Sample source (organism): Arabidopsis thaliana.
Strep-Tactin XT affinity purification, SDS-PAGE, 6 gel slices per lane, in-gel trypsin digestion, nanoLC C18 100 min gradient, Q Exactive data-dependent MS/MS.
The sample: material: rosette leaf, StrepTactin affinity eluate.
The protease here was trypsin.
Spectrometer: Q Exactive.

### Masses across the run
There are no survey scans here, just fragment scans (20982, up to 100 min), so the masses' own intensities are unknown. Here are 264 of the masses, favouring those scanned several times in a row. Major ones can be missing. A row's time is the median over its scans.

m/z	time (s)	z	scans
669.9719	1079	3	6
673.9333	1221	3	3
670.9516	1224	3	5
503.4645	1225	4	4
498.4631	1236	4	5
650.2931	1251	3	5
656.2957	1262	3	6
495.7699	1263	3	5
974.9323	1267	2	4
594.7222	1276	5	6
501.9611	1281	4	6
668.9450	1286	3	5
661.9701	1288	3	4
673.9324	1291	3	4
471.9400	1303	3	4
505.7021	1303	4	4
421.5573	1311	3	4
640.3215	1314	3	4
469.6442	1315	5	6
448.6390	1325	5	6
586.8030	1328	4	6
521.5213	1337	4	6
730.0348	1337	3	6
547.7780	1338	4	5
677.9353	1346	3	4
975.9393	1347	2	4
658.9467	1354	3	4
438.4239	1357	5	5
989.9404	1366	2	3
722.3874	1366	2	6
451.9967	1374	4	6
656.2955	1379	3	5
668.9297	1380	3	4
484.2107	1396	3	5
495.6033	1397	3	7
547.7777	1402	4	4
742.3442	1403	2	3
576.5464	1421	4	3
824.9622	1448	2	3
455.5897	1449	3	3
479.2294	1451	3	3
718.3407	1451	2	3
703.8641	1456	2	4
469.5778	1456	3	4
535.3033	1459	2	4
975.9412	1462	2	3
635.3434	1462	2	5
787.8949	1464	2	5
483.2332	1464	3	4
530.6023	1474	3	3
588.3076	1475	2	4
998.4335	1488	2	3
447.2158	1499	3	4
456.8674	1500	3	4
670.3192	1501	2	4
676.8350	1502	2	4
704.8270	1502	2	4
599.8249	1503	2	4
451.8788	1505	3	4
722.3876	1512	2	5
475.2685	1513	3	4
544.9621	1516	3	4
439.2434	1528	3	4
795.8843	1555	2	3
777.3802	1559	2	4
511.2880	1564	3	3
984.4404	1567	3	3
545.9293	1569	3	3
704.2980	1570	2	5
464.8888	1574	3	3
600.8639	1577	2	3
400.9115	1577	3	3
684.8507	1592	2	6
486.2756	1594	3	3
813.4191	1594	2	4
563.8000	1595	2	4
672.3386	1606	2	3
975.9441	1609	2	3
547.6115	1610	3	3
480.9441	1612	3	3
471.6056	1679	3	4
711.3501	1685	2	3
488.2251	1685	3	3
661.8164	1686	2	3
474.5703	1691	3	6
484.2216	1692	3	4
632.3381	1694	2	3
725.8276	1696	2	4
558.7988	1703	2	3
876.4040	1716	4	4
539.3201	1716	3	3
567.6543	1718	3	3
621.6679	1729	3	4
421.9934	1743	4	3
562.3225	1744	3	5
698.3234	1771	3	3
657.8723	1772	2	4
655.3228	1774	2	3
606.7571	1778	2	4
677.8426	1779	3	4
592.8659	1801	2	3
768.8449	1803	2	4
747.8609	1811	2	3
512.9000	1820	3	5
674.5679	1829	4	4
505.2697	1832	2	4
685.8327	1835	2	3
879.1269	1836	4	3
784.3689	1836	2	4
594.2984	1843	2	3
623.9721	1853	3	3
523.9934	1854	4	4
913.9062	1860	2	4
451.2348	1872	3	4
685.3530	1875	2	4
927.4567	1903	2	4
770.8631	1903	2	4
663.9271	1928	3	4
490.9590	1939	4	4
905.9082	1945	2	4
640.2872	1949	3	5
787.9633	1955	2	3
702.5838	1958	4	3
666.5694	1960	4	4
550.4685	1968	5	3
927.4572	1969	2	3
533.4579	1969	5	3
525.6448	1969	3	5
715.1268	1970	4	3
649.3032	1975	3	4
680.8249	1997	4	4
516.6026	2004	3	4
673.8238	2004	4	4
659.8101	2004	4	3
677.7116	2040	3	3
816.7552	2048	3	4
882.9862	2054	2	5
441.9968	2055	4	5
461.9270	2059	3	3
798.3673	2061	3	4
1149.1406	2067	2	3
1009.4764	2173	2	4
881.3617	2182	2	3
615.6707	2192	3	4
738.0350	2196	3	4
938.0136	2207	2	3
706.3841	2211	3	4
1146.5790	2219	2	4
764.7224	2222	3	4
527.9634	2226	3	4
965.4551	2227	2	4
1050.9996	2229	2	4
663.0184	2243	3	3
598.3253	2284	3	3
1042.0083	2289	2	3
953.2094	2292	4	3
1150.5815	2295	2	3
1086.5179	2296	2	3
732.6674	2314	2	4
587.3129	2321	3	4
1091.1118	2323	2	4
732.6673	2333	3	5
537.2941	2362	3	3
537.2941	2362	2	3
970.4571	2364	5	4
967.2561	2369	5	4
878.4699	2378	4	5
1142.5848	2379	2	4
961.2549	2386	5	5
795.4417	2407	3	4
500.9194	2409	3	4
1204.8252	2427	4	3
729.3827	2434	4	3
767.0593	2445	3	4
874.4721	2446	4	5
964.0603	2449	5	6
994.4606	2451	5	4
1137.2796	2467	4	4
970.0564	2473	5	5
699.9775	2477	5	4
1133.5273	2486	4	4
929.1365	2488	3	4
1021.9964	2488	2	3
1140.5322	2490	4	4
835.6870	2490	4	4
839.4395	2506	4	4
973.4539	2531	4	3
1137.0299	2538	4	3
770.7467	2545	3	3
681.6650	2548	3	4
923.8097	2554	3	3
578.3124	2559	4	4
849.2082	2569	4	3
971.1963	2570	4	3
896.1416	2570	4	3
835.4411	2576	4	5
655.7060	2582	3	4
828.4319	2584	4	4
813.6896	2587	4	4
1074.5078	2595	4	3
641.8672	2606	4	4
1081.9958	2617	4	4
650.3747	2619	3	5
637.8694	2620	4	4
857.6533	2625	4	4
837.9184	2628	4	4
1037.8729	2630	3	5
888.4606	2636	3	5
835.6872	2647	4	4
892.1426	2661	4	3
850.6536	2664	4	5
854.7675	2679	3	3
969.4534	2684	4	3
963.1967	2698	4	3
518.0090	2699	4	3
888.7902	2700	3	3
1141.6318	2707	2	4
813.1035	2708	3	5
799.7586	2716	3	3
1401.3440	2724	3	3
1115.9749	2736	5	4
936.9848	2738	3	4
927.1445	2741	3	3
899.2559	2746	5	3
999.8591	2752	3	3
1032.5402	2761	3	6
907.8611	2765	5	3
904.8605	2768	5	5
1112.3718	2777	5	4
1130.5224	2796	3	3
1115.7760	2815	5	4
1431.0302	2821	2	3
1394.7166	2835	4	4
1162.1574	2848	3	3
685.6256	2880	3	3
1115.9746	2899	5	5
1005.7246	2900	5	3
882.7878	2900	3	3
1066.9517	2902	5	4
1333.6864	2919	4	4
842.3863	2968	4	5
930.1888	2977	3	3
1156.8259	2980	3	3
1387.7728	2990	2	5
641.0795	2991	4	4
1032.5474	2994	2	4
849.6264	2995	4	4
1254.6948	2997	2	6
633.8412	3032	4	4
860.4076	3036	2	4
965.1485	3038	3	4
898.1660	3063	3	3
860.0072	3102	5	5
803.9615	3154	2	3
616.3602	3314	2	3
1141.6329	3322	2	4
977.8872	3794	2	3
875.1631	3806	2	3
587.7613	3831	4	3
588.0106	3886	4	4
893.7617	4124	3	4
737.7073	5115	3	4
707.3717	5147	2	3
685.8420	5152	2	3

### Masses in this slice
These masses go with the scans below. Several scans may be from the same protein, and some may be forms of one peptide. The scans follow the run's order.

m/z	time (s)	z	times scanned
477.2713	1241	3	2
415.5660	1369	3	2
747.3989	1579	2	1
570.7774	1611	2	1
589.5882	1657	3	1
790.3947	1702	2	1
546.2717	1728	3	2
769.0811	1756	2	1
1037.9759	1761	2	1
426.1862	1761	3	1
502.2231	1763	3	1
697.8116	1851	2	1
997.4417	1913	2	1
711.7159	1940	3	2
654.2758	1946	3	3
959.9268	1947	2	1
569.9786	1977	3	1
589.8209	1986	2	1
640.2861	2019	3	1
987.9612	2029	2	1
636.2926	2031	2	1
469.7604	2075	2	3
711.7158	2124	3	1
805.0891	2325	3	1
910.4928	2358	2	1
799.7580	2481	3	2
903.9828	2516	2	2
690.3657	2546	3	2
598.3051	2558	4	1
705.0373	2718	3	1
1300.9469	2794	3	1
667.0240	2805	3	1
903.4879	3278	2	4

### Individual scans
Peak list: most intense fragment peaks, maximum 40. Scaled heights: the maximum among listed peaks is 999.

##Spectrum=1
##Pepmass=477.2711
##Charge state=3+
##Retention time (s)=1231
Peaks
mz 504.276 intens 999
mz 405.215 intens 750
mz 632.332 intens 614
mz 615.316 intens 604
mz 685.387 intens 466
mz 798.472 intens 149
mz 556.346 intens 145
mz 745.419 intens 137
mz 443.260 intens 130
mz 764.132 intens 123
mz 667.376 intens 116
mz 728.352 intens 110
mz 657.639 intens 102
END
Best hit: [Carbamidomethyl]-KKEIELQVTER
Estimated confidence: tentative, 45%
Could also be: K[Carbamidomethyl]KEIELQVTER (speculative, 15%); KK[Carbamidomethyl]EIELQVTER (speculative, 10%)
The peaks do not settle the modification site.
Peak labels for the first candidate: y4 = 504.28; y5 = 632.33; y6 = 745.42; b3 = 443.26; b4 = 556.35; b5 = 685.39; b6 = 798.47; y5-NH3 = 615.32; b5-H2O = 667.38

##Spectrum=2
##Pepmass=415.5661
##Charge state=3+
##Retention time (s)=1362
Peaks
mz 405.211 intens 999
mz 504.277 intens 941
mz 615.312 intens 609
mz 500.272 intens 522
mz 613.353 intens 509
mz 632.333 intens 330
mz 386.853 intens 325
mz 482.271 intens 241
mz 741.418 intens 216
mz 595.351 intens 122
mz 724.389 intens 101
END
Best hit: KEIELQVTER
Estimated confidence: good, 90%
Could also be: none
Peak labels: y3 = 405.21; y4 = 504.28; y5 = 632.33; b4 = 500.27; b5 = 613.35; b6 = 741.42; y5-NH3 = 615.31; b5-H2O = 595.35; b6-NH3 = 724.39

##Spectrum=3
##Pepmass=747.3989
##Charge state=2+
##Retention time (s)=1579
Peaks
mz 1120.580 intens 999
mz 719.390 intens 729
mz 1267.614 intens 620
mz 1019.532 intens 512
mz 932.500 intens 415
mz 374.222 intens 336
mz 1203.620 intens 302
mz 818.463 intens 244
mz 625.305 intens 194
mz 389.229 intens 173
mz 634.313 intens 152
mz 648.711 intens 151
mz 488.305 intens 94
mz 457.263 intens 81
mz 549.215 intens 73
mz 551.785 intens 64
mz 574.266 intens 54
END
Best hit: LIM[Oxidation]TSNVGSSVIEK
Estimated confidence: firm, 99%
Could also be: none
Peak labels: y4 = 488.31; y7 = 719.39; y8 = 818.46; y9 = 932.50; y10 = 1019.53; y11 = 1120.58; y12 = 1267.61; y12++ = 634.31; y11-H2O++ = 551.79; y12-CH4SO = 1203.62; y12-H2O++ = 625.31

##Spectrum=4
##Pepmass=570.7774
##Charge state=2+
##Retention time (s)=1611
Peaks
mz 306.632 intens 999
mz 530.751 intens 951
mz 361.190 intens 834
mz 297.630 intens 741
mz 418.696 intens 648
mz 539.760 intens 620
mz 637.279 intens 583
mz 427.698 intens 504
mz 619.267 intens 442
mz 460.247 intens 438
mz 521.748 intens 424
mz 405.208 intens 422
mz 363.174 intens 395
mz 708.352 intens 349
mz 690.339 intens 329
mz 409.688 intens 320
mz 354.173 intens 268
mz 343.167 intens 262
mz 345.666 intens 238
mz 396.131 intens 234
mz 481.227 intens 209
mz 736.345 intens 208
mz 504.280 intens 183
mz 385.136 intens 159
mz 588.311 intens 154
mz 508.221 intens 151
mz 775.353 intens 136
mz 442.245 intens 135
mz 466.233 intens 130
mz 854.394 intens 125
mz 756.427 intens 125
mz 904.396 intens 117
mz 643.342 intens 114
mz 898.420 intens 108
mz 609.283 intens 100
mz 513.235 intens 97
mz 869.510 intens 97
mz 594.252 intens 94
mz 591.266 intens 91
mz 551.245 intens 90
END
Against scan 2, the neutral mass is about 104.14 Da lighter. Recurring here: scan 2's y3 and y4. Moved by the same mass: that scan's b4 to 396.13 (b3 here), b6 to 637.28 (b5 here).
Best hit: EIELQVTER + an aluminium ion in place of three protons (+23.958 Da) (site open)
Estimated confidence: good, 90%
Could also be: none
Peak labels: y3 = 405.21; y4 = 504.28; y7 = 898.42; b3 = 396.13; b5 = 637.28; b6 = 736.35; b5-H2O = 619.27; a5 = 609.28; a6 = 708.35

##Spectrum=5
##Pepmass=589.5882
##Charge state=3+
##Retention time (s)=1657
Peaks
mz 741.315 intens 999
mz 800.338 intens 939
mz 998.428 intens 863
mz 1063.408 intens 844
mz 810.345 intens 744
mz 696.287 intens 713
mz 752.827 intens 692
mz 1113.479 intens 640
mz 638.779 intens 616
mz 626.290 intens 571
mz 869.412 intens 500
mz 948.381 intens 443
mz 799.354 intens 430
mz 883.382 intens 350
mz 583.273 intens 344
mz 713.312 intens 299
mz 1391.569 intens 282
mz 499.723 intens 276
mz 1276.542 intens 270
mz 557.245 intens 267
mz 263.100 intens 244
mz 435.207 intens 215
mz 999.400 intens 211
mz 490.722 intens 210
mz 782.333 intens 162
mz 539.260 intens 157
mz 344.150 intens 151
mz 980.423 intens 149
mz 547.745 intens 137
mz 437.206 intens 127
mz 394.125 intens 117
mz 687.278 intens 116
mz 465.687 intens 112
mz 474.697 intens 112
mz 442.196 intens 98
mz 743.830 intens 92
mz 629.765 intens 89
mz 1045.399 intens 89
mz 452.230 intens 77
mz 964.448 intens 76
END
Best hit: FDLDYDEKDSSYNR
Estimated confidence: firm, 99%
Could also be: none
Peak labels: y3 = 452.23; y4 = 539.26; y5 = 626.29; y6 = 741.32; y7 = 869.41; y7++ = 435.21; y8++ = 499.72; y9 = 1113.48; y9++ = 557.25; y10 = 1276.54; y10++ = 638.78; y11 = 1391.57; y11++ = 696.29; y12++ = 752.83; y13++ = 810.35; b2 = 263.10; y8-H2O++ = 490.72; y10-H2O++ = 629.77; y11-H2O++ = 687.28; y12-H2O++ = 743.83; internal DYD = 394.13

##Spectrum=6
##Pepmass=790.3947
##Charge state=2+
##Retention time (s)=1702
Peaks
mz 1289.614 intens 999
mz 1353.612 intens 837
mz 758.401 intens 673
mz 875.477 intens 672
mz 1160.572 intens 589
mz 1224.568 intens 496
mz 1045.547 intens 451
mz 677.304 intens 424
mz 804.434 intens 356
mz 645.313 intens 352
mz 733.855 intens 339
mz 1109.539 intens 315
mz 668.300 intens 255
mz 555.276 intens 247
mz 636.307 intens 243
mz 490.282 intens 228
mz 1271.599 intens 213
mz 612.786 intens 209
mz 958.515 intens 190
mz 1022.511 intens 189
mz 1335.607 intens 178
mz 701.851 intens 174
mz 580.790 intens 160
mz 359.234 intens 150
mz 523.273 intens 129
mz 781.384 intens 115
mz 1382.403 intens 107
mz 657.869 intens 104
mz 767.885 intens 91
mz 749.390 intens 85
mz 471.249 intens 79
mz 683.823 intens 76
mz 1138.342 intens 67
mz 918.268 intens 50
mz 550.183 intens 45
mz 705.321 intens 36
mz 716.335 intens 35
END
Best hit: LLEDSM[Oxidation]AEK[Carbamidomethyl]MLAR
Estimated confidence: tentative, 50%
Could also be: LLEDSM[Oxidation]AE[Carbamidomethyl]KMLAR (speculative, 20%)
The peaks do not settle the modification site.
Peak labels for the first candidate: y3 = 359.23; y4 = 490.28; y6 = 804.43; y7 = 875.48; y8 = 1022.51; y9 = 1109.54; y9++ = 555.28; y10 = 1224.57; y10++ = 612.79; y11 = 1353.61; y11++ = 677.30; y12++ = 733.86; b4 = 471.25; b6 = 705.32; y8-CH4SO = 958.52; y9-CH4SO = 1045.55; y9-CH4SO++ = 523.27; y10-CH4SO = 1160.57; y10-CH4SO++ = 580.79; y11-CH4SO = 1289.61; y11-H2O = 1335.61; y11-CH4SO++ = 645.31; y11-H2O++ = 668.30; y12-CH4SO++ = 701.85; prec-H2O++ = 781.38

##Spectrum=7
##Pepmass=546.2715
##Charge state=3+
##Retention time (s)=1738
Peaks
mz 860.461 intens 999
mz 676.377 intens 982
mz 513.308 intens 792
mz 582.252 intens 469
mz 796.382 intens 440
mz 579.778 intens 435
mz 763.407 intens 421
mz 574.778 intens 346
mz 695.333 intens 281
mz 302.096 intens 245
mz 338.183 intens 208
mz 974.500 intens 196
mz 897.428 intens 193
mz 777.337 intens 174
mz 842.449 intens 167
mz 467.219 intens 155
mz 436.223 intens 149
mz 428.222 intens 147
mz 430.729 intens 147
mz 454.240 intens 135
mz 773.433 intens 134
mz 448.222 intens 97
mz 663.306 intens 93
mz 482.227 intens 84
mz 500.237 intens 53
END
Best hit: VVDEGYNPSYGARPL
Estimated confidence: good, 90%
Could also be: none
Peak labels: y5 = 513.31; y6 = 676.38; y7 = 763.41; y8 = 860.46; y8++ = 430.73; y9 = 974.50; b5 = 500.24; b7 = 777.34; y8-H2O = 842.45; b5-H2O = 482.23; internal DEG = 302.10

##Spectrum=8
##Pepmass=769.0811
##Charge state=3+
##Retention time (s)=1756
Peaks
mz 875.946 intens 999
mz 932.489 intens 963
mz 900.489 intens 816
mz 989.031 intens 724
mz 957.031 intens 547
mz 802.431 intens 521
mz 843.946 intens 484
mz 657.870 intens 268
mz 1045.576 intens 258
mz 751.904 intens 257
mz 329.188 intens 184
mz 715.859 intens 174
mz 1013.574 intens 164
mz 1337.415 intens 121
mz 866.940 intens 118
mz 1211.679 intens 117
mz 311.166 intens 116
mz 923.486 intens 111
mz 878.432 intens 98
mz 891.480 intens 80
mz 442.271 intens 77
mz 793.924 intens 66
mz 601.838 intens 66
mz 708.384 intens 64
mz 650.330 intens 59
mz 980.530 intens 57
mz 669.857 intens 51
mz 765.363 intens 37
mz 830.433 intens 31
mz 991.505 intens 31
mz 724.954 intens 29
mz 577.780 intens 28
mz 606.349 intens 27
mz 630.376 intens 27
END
Best hit: NTLLIM[Oxidation]TSNVGSSVIEK[Carbamidomethyl]GGRR
Estimated confidence: speculative, 30%
Could also be: none
Peak labels: y5 = 630.38; y11++ = 601.84; y13++ = 708.38; y14++ = 751.90; y15++ = 802.43; y16++ = 875.95; y17++ = 932.49; y18++ = 989.03; y19++ = 1045.58; b3 = 329.19; b4 = 442.27; y15-NH3++ = 793.92; y16-CH4SO++ = 843.95; y16-H2O++ = 866.94; y17-CH4SO++ = 900.49; y17-H2O++ = 923.49; y18-CH4SO++ = 957.03; y18-NH3++ = 980.53; y19-CH4SO++ = 1013.57; b3-H2O = 311.17

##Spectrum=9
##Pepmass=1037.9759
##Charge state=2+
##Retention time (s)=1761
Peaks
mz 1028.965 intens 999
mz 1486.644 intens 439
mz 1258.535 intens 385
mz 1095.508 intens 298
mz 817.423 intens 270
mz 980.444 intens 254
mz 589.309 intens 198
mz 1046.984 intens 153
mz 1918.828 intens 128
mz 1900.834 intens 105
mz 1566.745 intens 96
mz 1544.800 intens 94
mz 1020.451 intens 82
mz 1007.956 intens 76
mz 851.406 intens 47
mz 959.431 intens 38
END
Best hit: unknown

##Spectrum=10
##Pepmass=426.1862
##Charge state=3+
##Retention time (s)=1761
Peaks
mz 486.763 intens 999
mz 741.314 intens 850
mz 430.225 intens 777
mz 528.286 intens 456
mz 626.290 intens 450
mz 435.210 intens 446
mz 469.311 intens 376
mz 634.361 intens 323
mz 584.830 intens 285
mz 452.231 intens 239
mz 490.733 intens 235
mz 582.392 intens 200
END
Against scan 5, this peptide measures about 490.21 Da lighter. Shared peaks include scan 5's y3, y5, y6 and y7++.
Best hit: YDEKDSSYNR
Estimated confidence: good, 90%
Could also be: none
Peak labels: y3 = 452.23; y5 = 626.29; y6 = 741.31; y7++ = 435.21; y8-H2O++ = 490.73

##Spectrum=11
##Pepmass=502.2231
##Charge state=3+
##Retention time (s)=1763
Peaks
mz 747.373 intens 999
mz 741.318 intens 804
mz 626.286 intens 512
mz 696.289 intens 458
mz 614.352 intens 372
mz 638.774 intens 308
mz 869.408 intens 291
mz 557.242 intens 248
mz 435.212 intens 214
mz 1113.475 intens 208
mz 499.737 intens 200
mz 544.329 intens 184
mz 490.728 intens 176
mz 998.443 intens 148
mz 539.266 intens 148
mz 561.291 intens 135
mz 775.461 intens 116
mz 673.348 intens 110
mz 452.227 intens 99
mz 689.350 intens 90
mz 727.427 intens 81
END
Relative to scan 10, the neutral mass is about 228.11 Da heavier. Shared peaks include that scan's y3, y5, y6 and y7++.
Best hit: LDYDEKDSSYNR
Estimated confidence: firm, 99%
Could also be: none
Peak labels: y3 = 452.23; y4 = 539.27; y5 = 626.29; y6 = 741.32; y7 = 869.41; y7++ = 435.21; y8 = 998.44; y8++ = 499.74; y9 = 1113.48; y9++ = 557.24; y10++ = 638.77; y11++ = 696.29; y8-H2O++ = 490.73

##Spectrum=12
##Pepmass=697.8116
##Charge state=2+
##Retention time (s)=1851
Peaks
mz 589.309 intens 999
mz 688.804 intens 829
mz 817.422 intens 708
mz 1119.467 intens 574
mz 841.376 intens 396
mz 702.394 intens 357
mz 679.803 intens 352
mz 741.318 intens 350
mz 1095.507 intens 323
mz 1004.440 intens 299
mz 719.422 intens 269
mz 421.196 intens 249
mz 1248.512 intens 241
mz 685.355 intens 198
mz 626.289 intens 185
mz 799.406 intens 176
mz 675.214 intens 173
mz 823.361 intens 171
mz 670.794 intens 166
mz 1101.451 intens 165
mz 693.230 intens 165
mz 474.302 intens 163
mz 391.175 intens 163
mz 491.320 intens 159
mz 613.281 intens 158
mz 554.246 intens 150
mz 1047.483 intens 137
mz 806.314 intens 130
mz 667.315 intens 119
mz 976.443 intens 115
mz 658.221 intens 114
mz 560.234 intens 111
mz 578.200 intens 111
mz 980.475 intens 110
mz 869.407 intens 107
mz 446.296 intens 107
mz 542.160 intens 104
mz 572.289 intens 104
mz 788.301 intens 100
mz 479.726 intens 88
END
Best hit: RIGFDLDYDEK with an aluminium ion in place of three protons (+23.958 Da); the site is not settled
Estimated confidence: good, 90%
Could also be: none
Peak labels: y4 = 554.25; y5 = 693.23; y6 = 806.31; b5 = 589.31; b6 = 702.39; b7 = 841.38; b7++ = 421.20; b8 = 1004.44; b9 = 1119.47; b9++ = 560.23; b10 = 1248.51; y5-H2O = 675.21; y6-H2O = 788.30; b7-H2O = 823.36; b9-H2O = 1101.45; a8 = 976.44; prec-H2O++ = 688.80

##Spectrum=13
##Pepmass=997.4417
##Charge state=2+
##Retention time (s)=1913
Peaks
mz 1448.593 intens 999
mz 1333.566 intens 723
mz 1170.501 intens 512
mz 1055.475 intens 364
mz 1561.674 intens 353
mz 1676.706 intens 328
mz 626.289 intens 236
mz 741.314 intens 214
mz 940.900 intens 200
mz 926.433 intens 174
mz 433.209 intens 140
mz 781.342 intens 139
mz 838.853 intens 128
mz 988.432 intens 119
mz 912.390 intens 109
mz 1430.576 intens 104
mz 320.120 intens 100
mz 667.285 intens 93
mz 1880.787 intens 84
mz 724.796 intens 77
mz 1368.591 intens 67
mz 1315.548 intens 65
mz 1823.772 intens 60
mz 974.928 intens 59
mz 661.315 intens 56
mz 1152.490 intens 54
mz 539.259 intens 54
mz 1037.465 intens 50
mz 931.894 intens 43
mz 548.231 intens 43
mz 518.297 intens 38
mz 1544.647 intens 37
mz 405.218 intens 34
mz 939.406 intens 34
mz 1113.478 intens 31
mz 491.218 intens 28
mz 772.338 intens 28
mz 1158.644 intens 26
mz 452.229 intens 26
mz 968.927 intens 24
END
Relative to scan 5, the neutral mass is about 227.13 Da heavier. Shared peaks include that scan's y3, y4, y5 and y6.
Best hit: IGFDLDYDEK[Carbamidomethyl]DSSYNR
Estimated confidence: fair, 75%
Could also be: none
Peak labels: y3 = 452.23; y4 = 539.26; y5 = 626.29; y6 = 741.31; y7 = 926.43; y8 = 1055.48; y9 = 1170.50; y10 = 1333.57; y10++ = 667.29; y11 = 1448.59; y11++ = 724.80; y12 = 1561.67; y12++ = 781.34; y13 = 1676.71; y13++ = 838.85; y14 = 1823.77; y14++ = 912.39; y15 = 1880.79; y15++ = 940.90; b4 = 433.21; b6 = 661.32; b8 = 939.41; b11 = 1368.59; y8-H2O = 1037.47; y9-H2O = 1152.49; y10-H2O = 1315.55; y11-H2O = 1430.58; y12-NH3 = 1544.65; y12-H2O++ = 772.34; y15-H2O++ = 931.89; prec-H2O++ = 988.43

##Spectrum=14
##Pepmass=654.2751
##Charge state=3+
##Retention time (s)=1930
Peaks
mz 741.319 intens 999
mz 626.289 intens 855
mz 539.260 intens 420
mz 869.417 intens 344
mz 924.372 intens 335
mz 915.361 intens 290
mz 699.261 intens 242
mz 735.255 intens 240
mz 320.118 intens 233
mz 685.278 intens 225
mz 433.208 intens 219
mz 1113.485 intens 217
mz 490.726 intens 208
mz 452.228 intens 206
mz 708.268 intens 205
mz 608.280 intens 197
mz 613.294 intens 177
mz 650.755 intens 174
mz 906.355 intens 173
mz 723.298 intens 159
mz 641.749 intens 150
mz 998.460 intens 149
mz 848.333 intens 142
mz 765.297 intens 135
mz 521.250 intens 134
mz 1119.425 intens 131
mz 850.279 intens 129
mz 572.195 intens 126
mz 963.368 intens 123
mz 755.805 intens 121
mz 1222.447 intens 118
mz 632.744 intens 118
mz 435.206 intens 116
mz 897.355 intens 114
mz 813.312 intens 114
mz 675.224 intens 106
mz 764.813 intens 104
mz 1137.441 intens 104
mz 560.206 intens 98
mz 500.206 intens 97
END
Best hit: unidentified

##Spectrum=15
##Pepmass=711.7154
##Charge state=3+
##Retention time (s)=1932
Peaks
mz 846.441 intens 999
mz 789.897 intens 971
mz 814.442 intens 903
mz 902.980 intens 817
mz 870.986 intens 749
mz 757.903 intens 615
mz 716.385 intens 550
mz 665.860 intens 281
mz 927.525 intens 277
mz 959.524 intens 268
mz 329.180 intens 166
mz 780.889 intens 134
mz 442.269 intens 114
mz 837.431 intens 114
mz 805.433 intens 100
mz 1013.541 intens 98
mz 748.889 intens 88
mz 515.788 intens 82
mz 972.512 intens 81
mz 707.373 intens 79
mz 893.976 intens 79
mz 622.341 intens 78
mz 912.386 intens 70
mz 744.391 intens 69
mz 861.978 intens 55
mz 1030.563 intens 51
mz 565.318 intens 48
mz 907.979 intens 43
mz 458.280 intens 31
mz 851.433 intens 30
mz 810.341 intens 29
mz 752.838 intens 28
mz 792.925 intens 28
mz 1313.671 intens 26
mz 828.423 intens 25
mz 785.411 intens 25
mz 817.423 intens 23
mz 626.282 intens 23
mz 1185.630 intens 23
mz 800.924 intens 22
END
Best hit: NTLLIM[Carbamidomethyl]TSNVGSSVIEKGGR
Estimated confidence: speculative, 20%
Could also be: NTLLIMTSNVGSSVIEK[Carbamidomethyl]GGR (speculative, 15%)
The peaks do not settle the modification site.
Peak labels for the first candidate: y15++ = 789.90; y16++ = 846.44; y17++ = 902.98; y18++ = 959.52; b3 = 329.18; b4 = 442.27; y10-NH3 = 972.51; y12-NH3 = 1185.63; y15-H2O++ = 780.89; y16-H2O++ = 837.43; y17-H2O++ = 893.98

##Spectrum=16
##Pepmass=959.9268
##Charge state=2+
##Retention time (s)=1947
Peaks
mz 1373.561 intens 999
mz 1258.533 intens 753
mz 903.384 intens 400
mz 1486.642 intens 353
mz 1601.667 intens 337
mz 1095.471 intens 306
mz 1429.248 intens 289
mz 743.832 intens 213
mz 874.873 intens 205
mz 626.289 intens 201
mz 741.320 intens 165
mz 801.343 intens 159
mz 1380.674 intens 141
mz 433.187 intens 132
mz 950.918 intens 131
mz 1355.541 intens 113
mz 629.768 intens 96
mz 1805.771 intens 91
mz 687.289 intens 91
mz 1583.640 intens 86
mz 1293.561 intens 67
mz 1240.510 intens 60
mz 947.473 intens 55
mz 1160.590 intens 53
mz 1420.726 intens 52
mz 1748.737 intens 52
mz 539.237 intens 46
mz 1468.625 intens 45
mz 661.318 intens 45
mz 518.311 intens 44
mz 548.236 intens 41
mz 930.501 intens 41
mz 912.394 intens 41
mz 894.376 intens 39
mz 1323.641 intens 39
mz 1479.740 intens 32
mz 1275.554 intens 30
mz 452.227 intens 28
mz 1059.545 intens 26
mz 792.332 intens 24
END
Against scan 5, the neutral mass is about 152.10 Da heavier. Recurring here: that scan's y3, y5 and y6.
Best hit: IGFDLDYD[Dehydrated]EKDSSYNR
Estimated confidence: tentative, 50%
Could also be: IGFDLDYDE[Dehydrated]KDSSYNR (speculative, 35%)
The peaks do not settle the modification site.
Peak labels for the first candidate: y3 = 452.23; y5 = 626.29; y6 = 741.32; y9 = 1095.47; y9++ = 548.24; y10 = 1258.53; y10++ = 629.77; y11 = 1373.56; y11++ = 687.29; y12 = 1486.64; y12++ = 743.83; y13 = 1601.67; y13++ = 801.34; y14 = 1748.74; y14++ = 874.87; y15 = 1805.77; y15++ = 903.38; b6 = 661.32; b11 = 1293.56; y9-H2O++ = 539.24; y10-H2O = 1240.51; y11-H2O = 1355.54; y12-H2O = 1468.63; y13-H2O++ = 792.33; y15-H2O++ = 894.38; b11-H2O = 1275.55; prec-H2O++ = 950.92

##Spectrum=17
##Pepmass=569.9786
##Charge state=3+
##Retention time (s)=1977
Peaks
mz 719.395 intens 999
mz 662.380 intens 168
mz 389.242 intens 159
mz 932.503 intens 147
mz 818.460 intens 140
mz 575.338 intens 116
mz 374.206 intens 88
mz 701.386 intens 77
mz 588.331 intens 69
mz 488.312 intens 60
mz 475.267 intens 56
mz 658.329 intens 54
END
Against scan 3, this peptide measures about 214.13 Da heavier. The peaks in common include that scan's y4, y7, y8 and y9.
Best hit: TLLIM[Oxidation]TSNVGSSVIEK
Estimated confidence: firm, 99%
Could also be: none
Peak labels: y3 = 389.24; y4 = 488.31; y5 = 575.34; y6 = 662.38; y7 = 719.40; y8 = 818.46; y9 = 932.50; b5 = 588.33; y7-H2O = 701.39

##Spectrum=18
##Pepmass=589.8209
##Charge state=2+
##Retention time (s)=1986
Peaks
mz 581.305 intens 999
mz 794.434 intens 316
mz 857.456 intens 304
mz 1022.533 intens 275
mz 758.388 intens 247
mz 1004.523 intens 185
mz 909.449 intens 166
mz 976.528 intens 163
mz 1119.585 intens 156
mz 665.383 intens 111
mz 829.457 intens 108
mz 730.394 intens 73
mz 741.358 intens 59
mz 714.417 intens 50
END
Best hit: RLDEMIVFR
Estimated confidence: firm, 99%
Could also be: none
Peak labels: y5 = 665.38; y6 = 794.43; y7 = 909.45; y8 = 1022.53; b6 = 758.39; b7 = 857.46; b8 = 1004.52; b6-NH3 = 741.36; a6 = 730.39; a7 = 829.46; a8 = 976.53; prec-NH3++ = 581.31

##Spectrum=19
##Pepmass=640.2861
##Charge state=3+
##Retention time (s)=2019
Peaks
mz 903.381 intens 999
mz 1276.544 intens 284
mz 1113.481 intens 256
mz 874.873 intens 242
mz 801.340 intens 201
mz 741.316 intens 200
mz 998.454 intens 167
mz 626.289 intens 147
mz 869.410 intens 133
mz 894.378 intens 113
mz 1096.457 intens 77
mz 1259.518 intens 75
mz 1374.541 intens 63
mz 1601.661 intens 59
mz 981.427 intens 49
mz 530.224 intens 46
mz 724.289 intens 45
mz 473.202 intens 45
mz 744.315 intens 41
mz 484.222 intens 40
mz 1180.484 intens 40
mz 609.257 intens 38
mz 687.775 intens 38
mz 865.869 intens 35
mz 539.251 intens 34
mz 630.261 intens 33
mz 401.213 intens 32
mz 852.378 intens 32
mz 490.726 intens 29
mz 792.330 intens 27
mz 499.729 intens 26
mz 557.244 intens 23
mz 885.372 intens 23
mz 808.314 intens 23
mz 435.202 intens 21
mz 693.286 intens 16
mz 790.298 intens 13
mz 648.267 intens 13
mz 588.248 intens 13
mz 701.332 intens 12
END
Against scan 5, this peptide measures about 152.09 Da heavier. Recurring here: that scan's y4, y5, y6, y7, y8++, y9, y9++ and y10.
Best hit: IGFD[Dehydrated]LDYDEKDSSYNR
Estimated confidence: tentative, 60%
Could also be: IGFDLD[Dehydrated]YDEKDSSYNR (speculative, 25%)
The peaks do not settle the modification site.
Peak labels for the first candidate: y4 = 539.25; y5 = 626.29; y6 = 741.32; y7 = 869.41; y8 = 998.45; y8++ = 499.73; y9 = 1113.48; y9++ = 557.24; y10 = 1276.54; y13 = 1601.66; y13++ = 801.34; y14++ = 874.87; y15++ = 903.38; y5-NH3 = 609.26; y6-NH3 = 724.29; y7-NH3 = 852.38; y8-NH3 = 981.43; y8-H2O++ = 490.73; y9-NH3 = 1096.46; y10-NH3 = 1259.52; y10-NH3++ = 630.26; y11-NH3 = 1374.54; y11-NH3++ = 687.78; y12-NH3++ = 744.32; y13-H2O++ = 792.33; y14-H2O++ = 865.87; y15-H2O++ = 894.38; internal FD[Dehydrated]LD = 473.20

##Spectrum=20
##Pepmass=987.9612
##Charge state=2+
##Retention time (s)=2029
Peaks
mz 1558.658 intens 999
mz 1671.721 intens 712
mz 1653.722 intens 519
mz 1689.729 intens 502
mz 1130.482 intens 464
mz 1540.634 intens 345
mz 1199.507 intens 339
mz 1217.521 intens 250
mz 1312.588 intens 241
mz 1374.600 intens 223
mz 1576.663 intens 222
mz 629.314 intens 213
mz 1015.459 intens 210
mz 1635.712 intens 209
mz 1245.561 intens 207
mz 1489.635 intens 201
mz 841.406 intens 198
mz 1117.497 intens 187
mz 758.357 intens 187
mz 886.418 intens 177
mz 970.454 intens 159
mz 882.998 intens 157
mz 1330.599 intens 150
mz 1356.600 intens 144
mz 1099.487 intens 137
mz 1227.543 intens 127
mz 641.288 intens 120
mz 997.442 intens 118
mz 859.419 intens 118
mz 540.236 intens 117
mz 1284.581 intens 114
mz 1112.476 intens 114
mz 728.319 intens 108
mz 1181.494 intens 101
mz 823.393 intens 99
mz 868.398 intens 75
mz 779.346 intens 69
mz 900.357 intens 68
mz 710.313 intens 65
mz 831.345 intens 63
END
Best hit: GGSGTPTTSLEEQEDSLPVA
Estimated confidence: good, 90%
Could also be: none
Peak labels: b10 = 859.42; b12 = 1117.50; b13 = 1245.56; b14 = 1374.60; b15 = 1489.64; b16 = 1576.66; b17 = 1689.73; b7-H2O = 540.24; b8-H2O = 641.29; b9-H2O = 728.32; b10-H2O = 841.41; b11-H2O = 970.45; b12-H2O = 1099.49; b13-H2O = 1227.54; b14-H2O = 1356.60; b16-H2O = 1558.66; b17-H2O = 1671.72; internal PTTSLE = 629.31

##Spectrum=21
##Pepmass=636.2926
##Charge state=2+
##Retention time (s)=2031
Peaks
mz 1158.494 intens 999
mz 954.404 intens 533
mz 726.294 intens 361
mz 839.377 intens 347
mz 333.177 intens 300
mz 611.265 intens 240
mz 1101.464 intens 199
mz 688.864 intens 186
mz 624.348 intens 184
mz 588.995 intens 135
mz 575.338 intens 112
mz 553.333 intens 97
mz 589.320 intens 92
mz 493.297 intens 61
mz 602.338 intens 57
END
Best hit: IGFDLDYDE[Carbamidomethyl]K
Estimated confidence: tentative, 55%
Could also be: IGFDLDYDEK[Carbamidomethyl] (speculative, 15%)
The peaks do not settle the modification site.
Peak labels for the first candidate: y2 = 333.18; y4 = 611.27; y5 = 726.29; y6 = 839.38; y7 = 954.40; y8 = 1101.46; y9 = 1158.49

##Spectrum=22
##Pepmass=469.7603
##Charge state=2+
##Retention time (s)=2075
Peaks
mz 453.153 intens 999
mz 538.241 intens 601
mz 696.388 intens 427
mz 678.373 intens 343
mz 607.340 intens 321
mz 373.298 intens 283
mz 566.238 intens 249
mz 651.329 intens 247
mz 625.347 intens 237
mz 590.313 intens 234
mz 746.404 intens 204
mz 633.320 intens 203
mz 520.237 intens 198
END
Best hit: EIADILLK + an aluminium ion in place of three protons (+23.958 Da) (site open)
Estimated confidence: good, 90%
Could also be: none
Peak labels: y5 = 625.35; y6 = 696.39; b4 = 453.15; b5 = 566.24; y5-H2O = 607.34; y6-H2O = 678.37; a5 = 538.24

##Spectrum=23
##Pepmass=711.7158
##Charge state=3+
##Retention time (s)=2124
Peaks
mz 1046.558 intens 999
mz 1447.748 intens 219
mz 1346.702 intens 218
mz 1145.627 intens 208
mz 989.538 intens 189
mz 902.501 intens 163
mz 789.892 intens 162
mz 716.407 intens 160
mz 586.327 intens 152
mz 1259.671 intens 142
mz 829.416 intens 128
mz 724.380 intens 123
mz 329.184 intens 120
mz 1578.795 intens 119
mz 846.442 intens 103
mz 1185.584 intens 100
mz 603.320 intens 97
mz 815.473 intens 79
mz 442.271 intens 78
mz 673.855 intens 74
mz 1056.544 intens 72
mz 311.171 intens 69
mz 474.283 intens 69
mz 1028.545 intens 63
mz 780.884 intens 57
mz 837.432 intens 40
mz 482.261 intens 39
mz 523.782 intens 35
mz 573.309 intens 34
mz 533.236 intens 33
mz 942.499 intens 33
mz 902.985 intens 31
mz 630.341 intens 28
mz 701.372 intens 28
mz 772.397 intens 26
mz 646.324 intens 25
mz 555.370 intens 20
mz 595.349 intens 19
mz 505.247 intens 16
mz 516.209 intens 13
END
Best hit: NTLLIMTSNVGSSVIEK[Carbamidomethyl]GGR
Estimated confidence: fair, 70%
Could also be: none
Peak labels: y4 = 474.28; y5 = 603.32; y6 = 716.41; y7 = 815.47; y8 = 902.50; y9 = 989.54; y10 = 1046.56; y10++ = 523.78; y11 = 1145.63; y11++ = 573.31; y12 = 1259.67; y12++ = 630.34; y13 = 1346.70; y13++ = 673.86; y14 = 1447.75; y14++ = 724.38; y15 = 1578.80; y15++ = 789.89; y16++ = 846.44; y17++ = 902.99; b3 = 329.18; b4 = 442.27; y10-H2O = 1028.55; y15-H2O++ = 780.88; y16-H2O++ = 837.43; b3-H2O = 311.17; b18-H2O++ = 942.50

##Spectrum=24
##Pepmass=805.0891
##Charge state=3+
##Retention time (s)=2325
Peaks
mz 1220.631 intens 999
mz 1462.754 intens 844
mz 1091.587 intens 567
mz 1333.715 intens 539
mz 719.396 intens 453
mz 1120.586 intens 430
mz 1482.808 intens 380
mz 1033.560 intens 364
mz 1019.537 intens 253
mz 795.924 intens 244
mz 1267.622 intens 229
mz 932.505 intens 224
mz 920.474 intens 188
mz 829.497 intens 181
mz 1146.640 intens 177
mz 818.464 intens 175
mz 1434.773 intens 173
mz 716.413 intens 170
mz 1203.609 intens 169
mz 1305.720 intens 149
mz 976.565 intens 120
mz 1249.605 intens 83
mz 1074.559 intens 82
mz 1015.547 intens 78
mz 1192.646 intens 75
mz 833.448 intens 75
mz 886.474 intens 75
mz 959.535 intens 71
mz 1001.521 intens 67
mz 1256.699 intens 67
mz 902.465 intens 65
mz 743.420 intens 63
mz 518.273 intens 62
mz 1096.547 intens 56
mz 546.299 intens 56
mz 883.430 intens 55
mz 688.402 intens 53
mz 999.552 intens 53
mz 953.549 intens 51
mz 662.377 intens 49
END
Relative to scan 17, the neutral mass is about 705.33 Da heavier. The peaks in common include that scan's y6, y7, y8 and y9.
Best hit: TVDFKN[Deamidated]TLLIM[Oxidation]TSNVGSSVIEK
Estimated confidence: fair, 80%
Could also be: none
Peak labels: y6 = 662.38; y7 = 719.40; y8 = 818.46; y9 = 932.51; y10 = 1019.54; y11 = 1120.59; y12 = 1267.62; b8 = 920.47; b9 = 1033.56; b10 = 1146.64; y10-H2O = 1001.52; y12-H2O = 1249.61; b8-H2O = 902.47; b9-H2O = 1015.55

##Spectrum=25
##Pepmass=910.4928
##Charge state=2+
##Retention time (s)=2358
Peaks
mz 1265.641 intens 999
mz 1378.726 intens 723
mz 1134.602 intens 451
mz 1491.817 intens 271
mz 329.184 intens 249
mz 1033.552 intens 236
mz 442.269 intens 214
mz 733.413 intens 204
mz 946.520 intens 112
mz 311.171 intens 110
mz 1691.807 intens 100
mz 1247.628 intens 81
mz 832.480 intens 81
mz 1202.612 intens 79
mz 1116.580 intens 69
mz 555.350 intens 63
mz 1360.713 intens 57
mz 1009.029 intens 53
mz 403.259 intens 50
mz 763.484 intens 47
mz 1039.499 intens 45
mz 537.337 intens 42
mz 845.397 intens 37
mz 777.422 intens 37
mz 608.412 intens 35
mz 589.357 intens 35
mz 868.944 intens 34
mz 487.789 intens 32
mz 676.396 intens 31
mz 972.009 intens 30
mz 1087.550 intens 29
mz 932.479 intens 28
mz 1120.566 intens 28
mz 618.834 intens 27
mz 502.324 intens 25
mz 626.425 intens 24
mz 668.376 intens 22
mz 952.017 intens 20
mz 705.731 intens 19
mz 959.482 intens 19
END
Best hit: NTLLIMTSNVGSSVIE[Methyl]K
Estimated confidence: fair, 80%
Could also be: NTLLIMTSNVGSSVIEK[Methyl] (speculative, 5%)
The peaks do not settle the modification site.
Peak labels for the first candidate: y3 = 403.26; y4 = 502.32; y5 = 589.36; y6 = 676.40; y7 = 733.41; y8 = 832.48; y9 = 946.52; y10 = 1033.55; y11 = 1134.60; y12 = 1265.64; y13 = 1378.73; y14 = 1491.82; b3 = 329.18; b4 = 442.27; b5 = 555.35; y11-H2O = 1116.58; y12-H2O = 1247.63; y13-H2O = 1360.71; b3-H2O = 311.17; b5-H2O = 537.34; b6-H2O = 668.38

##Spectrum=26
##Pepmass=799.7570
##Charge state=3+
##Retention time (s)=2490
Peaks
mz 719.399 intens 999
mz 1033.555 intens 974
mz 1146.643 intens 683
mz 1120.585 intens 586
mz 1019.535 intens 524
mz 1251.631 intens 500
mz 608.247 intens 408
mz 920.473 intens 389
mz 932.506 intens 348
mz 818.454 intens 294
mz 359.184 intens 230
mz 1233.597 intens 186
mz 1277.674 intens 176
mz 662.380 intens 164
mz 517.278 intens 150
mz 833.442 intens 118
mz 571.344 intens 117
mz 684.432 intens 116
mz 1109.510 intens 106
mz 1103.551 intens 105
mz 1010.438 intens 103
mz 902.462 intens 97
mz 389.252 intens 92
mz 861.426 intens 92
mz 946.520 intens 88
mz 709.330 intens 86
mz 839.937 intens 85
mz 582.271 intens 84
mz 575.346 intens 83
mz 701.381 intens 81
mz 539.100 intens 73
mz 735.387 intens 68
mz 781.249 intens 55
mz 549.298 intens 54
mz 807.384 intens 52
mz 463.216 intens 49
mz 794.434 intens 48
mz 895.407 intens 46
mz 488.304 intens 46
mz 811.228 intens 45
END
Compared with scan 17, the neutral mass is about 689.34 Da heavier. Shared peaks include that scan's y4, y5, y6, y7, y8 and y9. Shifted by that mass: that scan's b5 to 1277.67 (b11 here).
Best hit: TVDFKN[Deamidated]TLLIMTSNVGSSVIEK
Estimated confidence: good, 95%
Could also be: none
Peak labels: y4 = 488.30; y5 = 575.35; y6 = 662.38; y7 = 719.40; y8 = 818.45; y9 = 932.51; y10 = 1019.54; y11 = 1120.59; y12 = 1251.63; b4 = 463.22; b7 = 807.38; b8 = 920.47; b9 = 1033.56; b9++ = 517.28; b10 = 1146.64; b11 = 1277.67; b15++ = 839.94; y7-H2O = 701.38; y11-NH3 = 1103.55; y12-H2O = 1233.60; b8-H2O = 902.46

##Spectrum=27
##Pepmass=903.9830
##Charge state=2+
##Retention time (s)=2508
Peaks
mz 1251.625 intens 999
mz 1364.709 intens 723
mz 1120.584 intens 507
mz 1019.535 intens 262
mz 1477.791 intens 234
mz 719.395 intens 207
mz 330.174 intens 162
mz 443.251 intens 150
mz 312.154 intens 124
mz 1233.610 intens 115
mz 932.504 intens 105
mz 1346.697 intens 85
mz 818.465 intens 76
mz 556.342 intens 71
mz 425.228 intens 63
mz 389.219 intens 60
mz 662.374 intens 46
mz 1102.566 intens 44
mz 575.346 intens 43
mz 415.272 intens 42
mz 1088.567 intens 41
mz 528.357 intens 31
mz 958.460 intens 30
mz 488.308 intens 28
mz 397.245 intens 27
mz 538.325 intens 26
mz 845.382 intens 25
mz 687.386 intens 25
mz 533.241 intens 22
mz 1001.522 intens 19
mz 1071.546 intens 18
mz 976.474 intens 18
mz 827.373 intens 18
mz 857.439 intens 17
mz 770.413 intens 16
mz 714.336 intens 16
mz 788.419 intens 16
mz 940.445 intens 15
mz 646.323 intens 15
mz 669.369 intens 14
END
Compared with scan 26, this peptide measures about 590.30 Da lighter. Recurring here: that scan's y5, y6, y7, y8, y9, y10, y11 and y12. Moved by the same mass: that scan's b9 to 443.25 (b4 here), b10 to 556.34 (b5 here).
Best hit: N[Deamidated]TLLIMTSNVGSSVIEK
Estimated confidence: firm, 98%
Could also be: none
Peak labels: y4 = 488.31; y5 = 575.35; y6 = 662.37; y7 = 719.40; y8 = 818.47; y9 = 932.50; y10 = 1019.54; y11 = 1120.58; y12 = 1251.63; y13 = 1364.71; y14 = 1477.79; b4 = 443.25; b5 = 556.34; b7 = 788.42; b10 = 1088.57; y10-H2O = 1001.52; y11-H2O = 1102.57; y12-H2O = 1233.61; y13-H2O = 1346.70; b3-H2O = 312.15; b5-H2O = 538.33; b6-H2O = 669.37; b7-H2O = 770.41; b8-H2O = 857.44; b10-NH3 = 1071.55

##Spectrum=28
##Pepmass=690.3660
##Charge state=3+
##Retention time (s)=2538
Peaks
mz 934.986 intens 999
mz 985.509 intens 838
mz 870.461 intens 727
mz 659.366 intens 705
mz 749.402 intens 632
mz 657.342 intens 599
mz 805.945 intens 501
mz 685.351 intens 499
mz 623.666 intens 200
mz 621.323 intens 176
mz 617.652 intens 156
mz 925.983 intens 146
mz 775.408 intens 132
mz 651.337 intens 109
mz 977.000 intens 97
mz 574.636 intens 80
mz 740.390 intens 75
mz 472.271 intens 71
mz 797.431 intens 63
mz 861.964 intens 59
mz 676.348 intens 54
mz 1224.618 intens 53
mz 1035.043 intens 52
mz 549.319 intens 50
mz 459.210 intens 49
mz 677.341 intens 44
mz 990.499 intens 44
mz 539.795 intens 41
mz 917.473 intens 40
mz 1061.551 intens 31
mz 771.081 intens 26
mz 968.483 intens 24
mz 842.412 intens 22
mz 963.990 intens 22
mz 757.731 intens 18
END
Best hit: VTEELKQYFRPEFLNR
Estimated confidence: firm, 99%
Could also be: none
Peak labels: y4 = 549.32; y6 = 775.41; y8++ = 539.80; y9++ = 621.32; y10++ = 685.35; y11++ = 749.40; y12++ = 805.95; y13++ = 870.46; y14++ = 934.99; y15++ = 985.51; y15+++ = 657.34; b4 = 459.21; y8-NH3 = 1061.55; y9-NH3 = 1224.62; y10-H2O++ = 676.35; y11-H2O++ = 740.39; y12-NH3++ = 797.43; y13-NH3++ = 861.96; y14-H2O++ = 925.98; y15-NH3++ = 977.00; prec++ = 1035.04

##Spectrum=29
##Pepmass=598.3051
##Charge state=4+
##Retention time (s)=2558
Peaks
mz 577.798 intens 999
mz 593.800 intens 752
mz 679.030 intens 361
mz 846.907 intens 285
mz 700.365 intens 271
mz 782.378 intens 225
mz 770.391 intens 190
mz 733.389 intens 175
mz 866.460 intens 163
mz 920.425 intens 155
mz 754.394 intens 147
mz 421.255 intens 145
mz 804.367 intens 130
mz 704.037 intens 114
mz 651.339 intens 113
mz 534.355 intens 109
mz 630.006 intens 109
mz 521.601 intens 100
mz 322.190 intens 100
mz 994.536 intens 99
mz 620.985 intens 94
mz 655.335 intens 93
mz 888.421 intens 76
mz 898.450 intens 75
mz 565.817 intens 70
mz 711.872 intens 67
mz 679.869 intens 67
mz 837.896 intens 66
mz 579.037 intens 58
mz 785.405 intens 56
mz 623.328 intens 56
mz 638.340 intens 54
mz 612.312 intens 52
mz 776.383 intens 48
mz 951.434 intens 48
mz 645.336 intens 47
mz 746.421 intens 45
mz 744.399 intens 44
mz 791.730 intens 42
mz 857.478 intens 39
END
Best hit: QYFRPEFLN[Deamidated]RLDEM[Oxidation]IVFR
Estimated confidence: good, 95%
Could also be: none
Peak labels: y2 = 322.19; y3 = 421.26; y10++ = 655.34; y11++ = 711.87; y12++ = 785.41; y14++ = 898.45; y15+++ = 651.34; y16+++ = 700.37; b11++ = 733.39; y6-CH4SO = 746.42; y10-CH4SO++ = 623.33; y11-CH4SO++ = 679.87; y14-CH4SO++ = 866.46; b6-NH3 = 804.37; b7-NH3 = 951.43; b12-NH3++ = 782.38; b13-NH3++ = 846.91; b14-NH3++ = 920.43; prec-H2O++++ = 593.80

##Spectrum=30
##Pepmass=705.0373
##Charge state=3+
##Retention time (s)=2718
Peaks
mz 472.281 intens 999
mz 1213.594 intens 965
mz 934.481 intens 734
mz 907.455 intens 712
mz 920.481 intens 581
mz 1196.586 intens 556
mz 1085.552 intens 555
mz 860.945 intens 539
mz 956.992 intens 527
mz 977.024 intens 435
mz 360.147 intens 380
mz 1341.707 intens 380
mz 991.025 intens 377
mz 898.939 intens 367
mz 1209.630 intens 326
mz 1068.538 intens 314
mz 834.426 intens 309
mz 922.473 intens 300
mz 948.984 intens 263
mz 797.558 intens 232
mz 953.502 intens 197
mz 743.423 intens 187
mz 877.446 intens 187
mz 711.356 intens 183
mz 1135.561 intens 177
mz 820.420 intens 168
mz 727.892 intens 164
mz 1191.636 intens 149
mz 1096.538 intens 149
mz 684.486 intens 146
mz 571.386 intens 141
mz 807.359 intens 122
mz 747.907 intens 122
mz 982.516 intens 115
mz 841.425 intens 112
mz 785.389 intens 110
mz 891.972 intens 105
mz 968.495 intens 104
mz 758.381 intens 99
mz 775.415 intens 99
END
Best hit: SLVTEELKQYFRPEFLN
Estimated confidence: firm, 99%
Could also be: none
Peak labels: y6 = 775.42; y7 = 922.47; y8 = 1085.55; y9 = 1213.59; y10 = 1341.71; y11++ = 727.89; y14++ = 907.46; y15++ = 956.99; b10 = 1191.64; b12++ = 747.91; b14++ = 860.95; b15++ = 934.48; b16++ = 991.03; y6-NH3 = 758.38; y9-NH3 = 1196.59; y14-NH3++ = 898.94; b16-NH3++ = 982.52

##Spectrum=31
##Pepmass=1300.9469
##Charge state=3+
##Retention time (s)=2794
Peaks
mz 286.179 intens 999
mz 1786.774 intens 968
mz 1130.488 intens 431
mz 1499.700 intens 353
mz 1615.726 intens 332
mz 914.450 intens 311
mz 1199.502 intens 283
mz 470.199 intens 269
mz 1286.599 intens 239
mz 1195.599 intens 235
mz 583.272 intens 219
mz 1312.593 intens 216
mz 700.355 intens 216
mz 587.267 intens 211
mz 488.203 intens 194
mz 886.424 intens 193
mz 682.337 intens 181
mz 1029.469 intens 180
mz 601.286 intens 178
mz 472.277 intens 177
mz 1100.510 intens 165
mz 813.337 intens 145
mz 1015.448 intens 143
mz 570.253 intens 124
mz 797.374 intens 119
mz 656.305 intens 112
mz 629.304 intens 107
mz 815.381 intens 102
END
Best hit: EGDSVIVDVDAEGNVTVLNGGSGTPTTSLEEQEDSLPVA
Estimated confidence: good, 90%
Could also be: none
Peak labels: y3 = 286.18; b5 = 488.20; b6 = 601.29; b7 = 700.36; b8 = 815.38; b9 = 914.45; b10 = 1029.47; b11 = 1100.51; b13 = 1286.60; b15 = 1499.70; b5-H2O = 470.20; b6-H2O = 583.27; b7-H2O = 682.34; b8-H2O = 797.37

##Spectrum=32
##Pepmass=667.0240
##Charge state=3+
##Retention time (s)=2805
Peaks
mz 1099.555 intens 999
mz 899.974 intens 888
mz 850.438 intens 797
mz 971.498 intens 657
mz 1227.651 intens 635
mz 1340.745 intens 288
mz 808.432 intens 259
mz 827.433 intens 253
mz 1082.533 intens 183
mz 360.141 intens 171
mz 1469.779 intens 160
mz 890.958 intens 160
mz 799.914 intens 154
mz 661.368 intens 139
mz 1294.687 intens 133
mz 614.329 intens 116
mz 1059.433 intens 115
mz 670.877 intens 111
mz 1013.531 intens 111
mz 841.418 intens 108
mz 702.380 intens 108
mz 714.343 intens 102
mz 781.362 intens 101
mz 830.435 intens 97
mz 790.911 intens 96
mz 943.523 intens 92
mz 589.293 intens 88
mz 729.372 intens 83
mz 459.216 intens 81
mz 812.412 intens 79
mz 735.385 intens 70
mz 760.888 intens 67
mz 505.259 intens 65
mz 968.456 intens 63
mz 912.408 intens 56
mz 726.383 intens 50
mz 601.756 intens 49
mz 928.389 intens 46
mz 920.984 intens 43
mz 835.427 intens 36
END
Relative to scan 30, the neutral mass is about 114.04 Da lighter. Shifted by that mass: scan 30's y6 to 661.37 (y5 here), y7 to 808.43 (y6 here), y8 to 971.50 (y7 here), y9 to 1099.56 (y8 here), y10 to 1227.65 (y9 here).
Best hit: SLVTEELKQYFRPEFL
Estimated confidence: firm, 99%
Could also be: none
Peak labels: y4 = 505.26; y5 = 661.37; y6 = 808.43; y7 = 971.50; y8 = 1099.56; y9 = 1227.65; y9++ = 614.33; y10 = 1340.75; y10++ = 670.88; y11 = 1469.78; y11++ = 735.39; y12++ = 799.91; y13++ = 850.44; y14++ = 899.97; y8-NH3 = 1082.53; y11-H2O++ = 726.38; y12-H2O++ = 790.91; y14-H2O++ = 890.96; internal TEE = 360.14

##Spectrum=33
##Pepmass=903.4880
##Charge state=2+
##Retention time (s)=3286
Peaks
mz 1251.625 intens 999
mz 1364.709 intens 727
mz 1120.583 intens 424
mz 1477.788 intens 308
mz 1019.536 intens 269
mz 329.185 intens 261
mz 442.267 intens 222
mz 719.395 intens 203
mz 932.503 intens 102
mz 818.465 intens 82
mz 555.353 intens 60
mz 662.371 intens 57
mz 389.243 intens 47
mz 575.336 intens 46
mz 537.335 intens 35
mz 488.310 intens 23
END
Compared with scan 27, this peptide measures about 0.99 Da lighter. The peaks in common include scan 27's y7, y8, y9, y10, y11, y12, y13 and y14. Moved by the same mass: that scan's b4 to 442.27, b5 to 555.35.
Best hit: NTLLIMTSNVGSSVIEK
Estimated confidence: firm, 99%
Could also be: none
Peak labels: y3 = 389.24; y4 = 488.31; y5 = 575.34; y6 = 662.37; y7 = 719.40; y8 = 818.47; y9 = 932.50; y10 = 1019.54; y11 = 1120.58; y12 = 1251.63; y13 = 1364.71; y14 = 1477.79; b3 = 329.19; b4 = 442.27; b5 = 555.35; b5-H2O = 537.34

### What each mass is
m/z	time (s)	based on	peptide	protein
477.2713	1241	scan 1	[Carbamidomethyl]-KKEIELQVTER (only a guess)	CLPC1, if the peptide is right
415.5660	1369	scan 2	KEIELQVTER	CLPC1 (or a close relative)
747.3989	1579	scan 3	LIM[Oxidation]TSNVGSSVIEK	CLPC1 (or a close relative)
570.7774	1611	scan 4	EIELQVTER + an aluminium ion in place of three protons (+23.958 Da) (site open)	CLPC1 (or a close relative)
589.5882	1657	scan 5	FDLDYDEKDSSYNR	CLPC1
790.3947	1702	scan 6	LLEDSM[Oxidation]AEK[Carbamidomethyl]MLAR (uncertain)	CLPC1, if the peptide is right
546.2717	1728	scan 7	VVDEGYNPSYGARPL	CLPC1
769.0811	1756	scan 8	NTLLIM[Oxidation]TSNVGSSVIEK[Carbamidomethyl]GGRR (only a guess)	CLPC1 (or a close relative), if the peptide is right
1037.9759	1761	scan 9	unlabelled	-
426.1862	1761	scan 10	YDEKDSSYNR	CLPC1
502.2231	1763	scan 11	LDYDEKDSSYNR	CLPC1
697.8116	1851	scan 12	RIGFDLDYDEK plus an aluminium ion in place of three protons (+23.958 Da), site not determined	CLPC1
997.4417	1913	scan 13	IGFDLDYDEK[Carbamidomethyl]DSSYNR (uncertain)	CLPC1, if the peptide is right
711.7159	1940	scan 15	NTLLIM[Carbamidomethyl]TSNVGSSVIEKGGR (only a guess)	CLPC1 (or a close relative), if the peptide is right
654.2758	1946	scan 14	unlabelled	-
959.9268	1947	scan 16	IGFDLDYD[Dehydrated]EKDSSYNR (site uncertain)	CLPC1
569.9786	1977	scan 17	TLLIM[Oxidation]TSNVGSSVIEK	CLPC1 (or a close relative)
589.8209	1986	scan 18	RLDEMIVFR	CLPC1 (or a close relative)
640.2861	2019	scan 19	IGFD[Dehydrated]LDYDEKDSSYNR (site uncertain)	CLPC1
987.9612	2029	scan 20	GGSGTPTTSLEEQEDSLPVA	CLPC1
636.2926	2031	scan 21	IGFDLDYDE[Carbamidomethyl]K (uncertain)	CLPC1, if the peptide is right
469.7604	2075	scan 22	EIADILLK + an aluminium ion in place of three protons (+23.958 Da) (site open)	CLPC1
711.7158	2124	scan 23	NTLLIMTSNVGSSVIEK[Carbamidomethyl]GGR (uncertain)	CLPC1 (or a close relative), if the peptide is right
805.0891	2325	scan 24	TVDFKN[Deamidated]TLLIM[Oxidation]TSNVGSSVIEK (uncertain)	CLPC1 (or a close relative), if the peptide is right
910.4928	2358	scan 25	NTLLIMTSNVGSSVIE[Methyl]K (site uncertain)	CLPC1 (or a close relative)
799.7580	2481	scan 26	TVDFKN[Deamidated]TLLIMTSNVGSSVIEK	CLPC1 (or a close relative)
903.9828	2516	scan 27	N[Deamidated]TLLIMTSNVGSSVIEK	CLPC1 (or a close relative)
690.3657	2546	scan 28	VTEELKQYFRPEFLNR	CLPC1 (or a close relative)
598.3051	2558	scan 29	QYFRPEFLN[Deamidated]RLDEM[Oxidation]IVFR	CLPC1 (or a close relative)
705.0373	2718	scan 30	SLVTEELKQYFRPEFLN	CLPC1 (or a close relative)
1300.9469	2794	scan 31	EGDSVIVDVDAEGNVTVLNGGSGTPTTSLEEQEDSLPVA	CLPC1
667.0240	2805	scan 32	SLVTEELKQYFRPEFL	CLPC1 (or a close relative)
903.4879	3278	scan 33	NTLLIMTSNVGSSVIEK	CLPC1 (or a close relative)

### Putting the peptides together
- Scans 2, 3, 4, 5, 7, 10, 11, 12, 16, 17, 18, 19, 20, 22, 25, 26, 27, 28, 29, 30, 31, 32 and 33: 20 peptides of Chaperone protein ClpC1, chloroplastic (CLPC1, Q9FI56). These scans cover residues 746-767, 771-787, 790-815, 824-831, 840-849, 854-868 and 891-929 of its 929 residues. 11 of the peptides could also come from a close relative. Scans 1, 6, 8, 13, 15, 21, 23 and 24 may belong here too.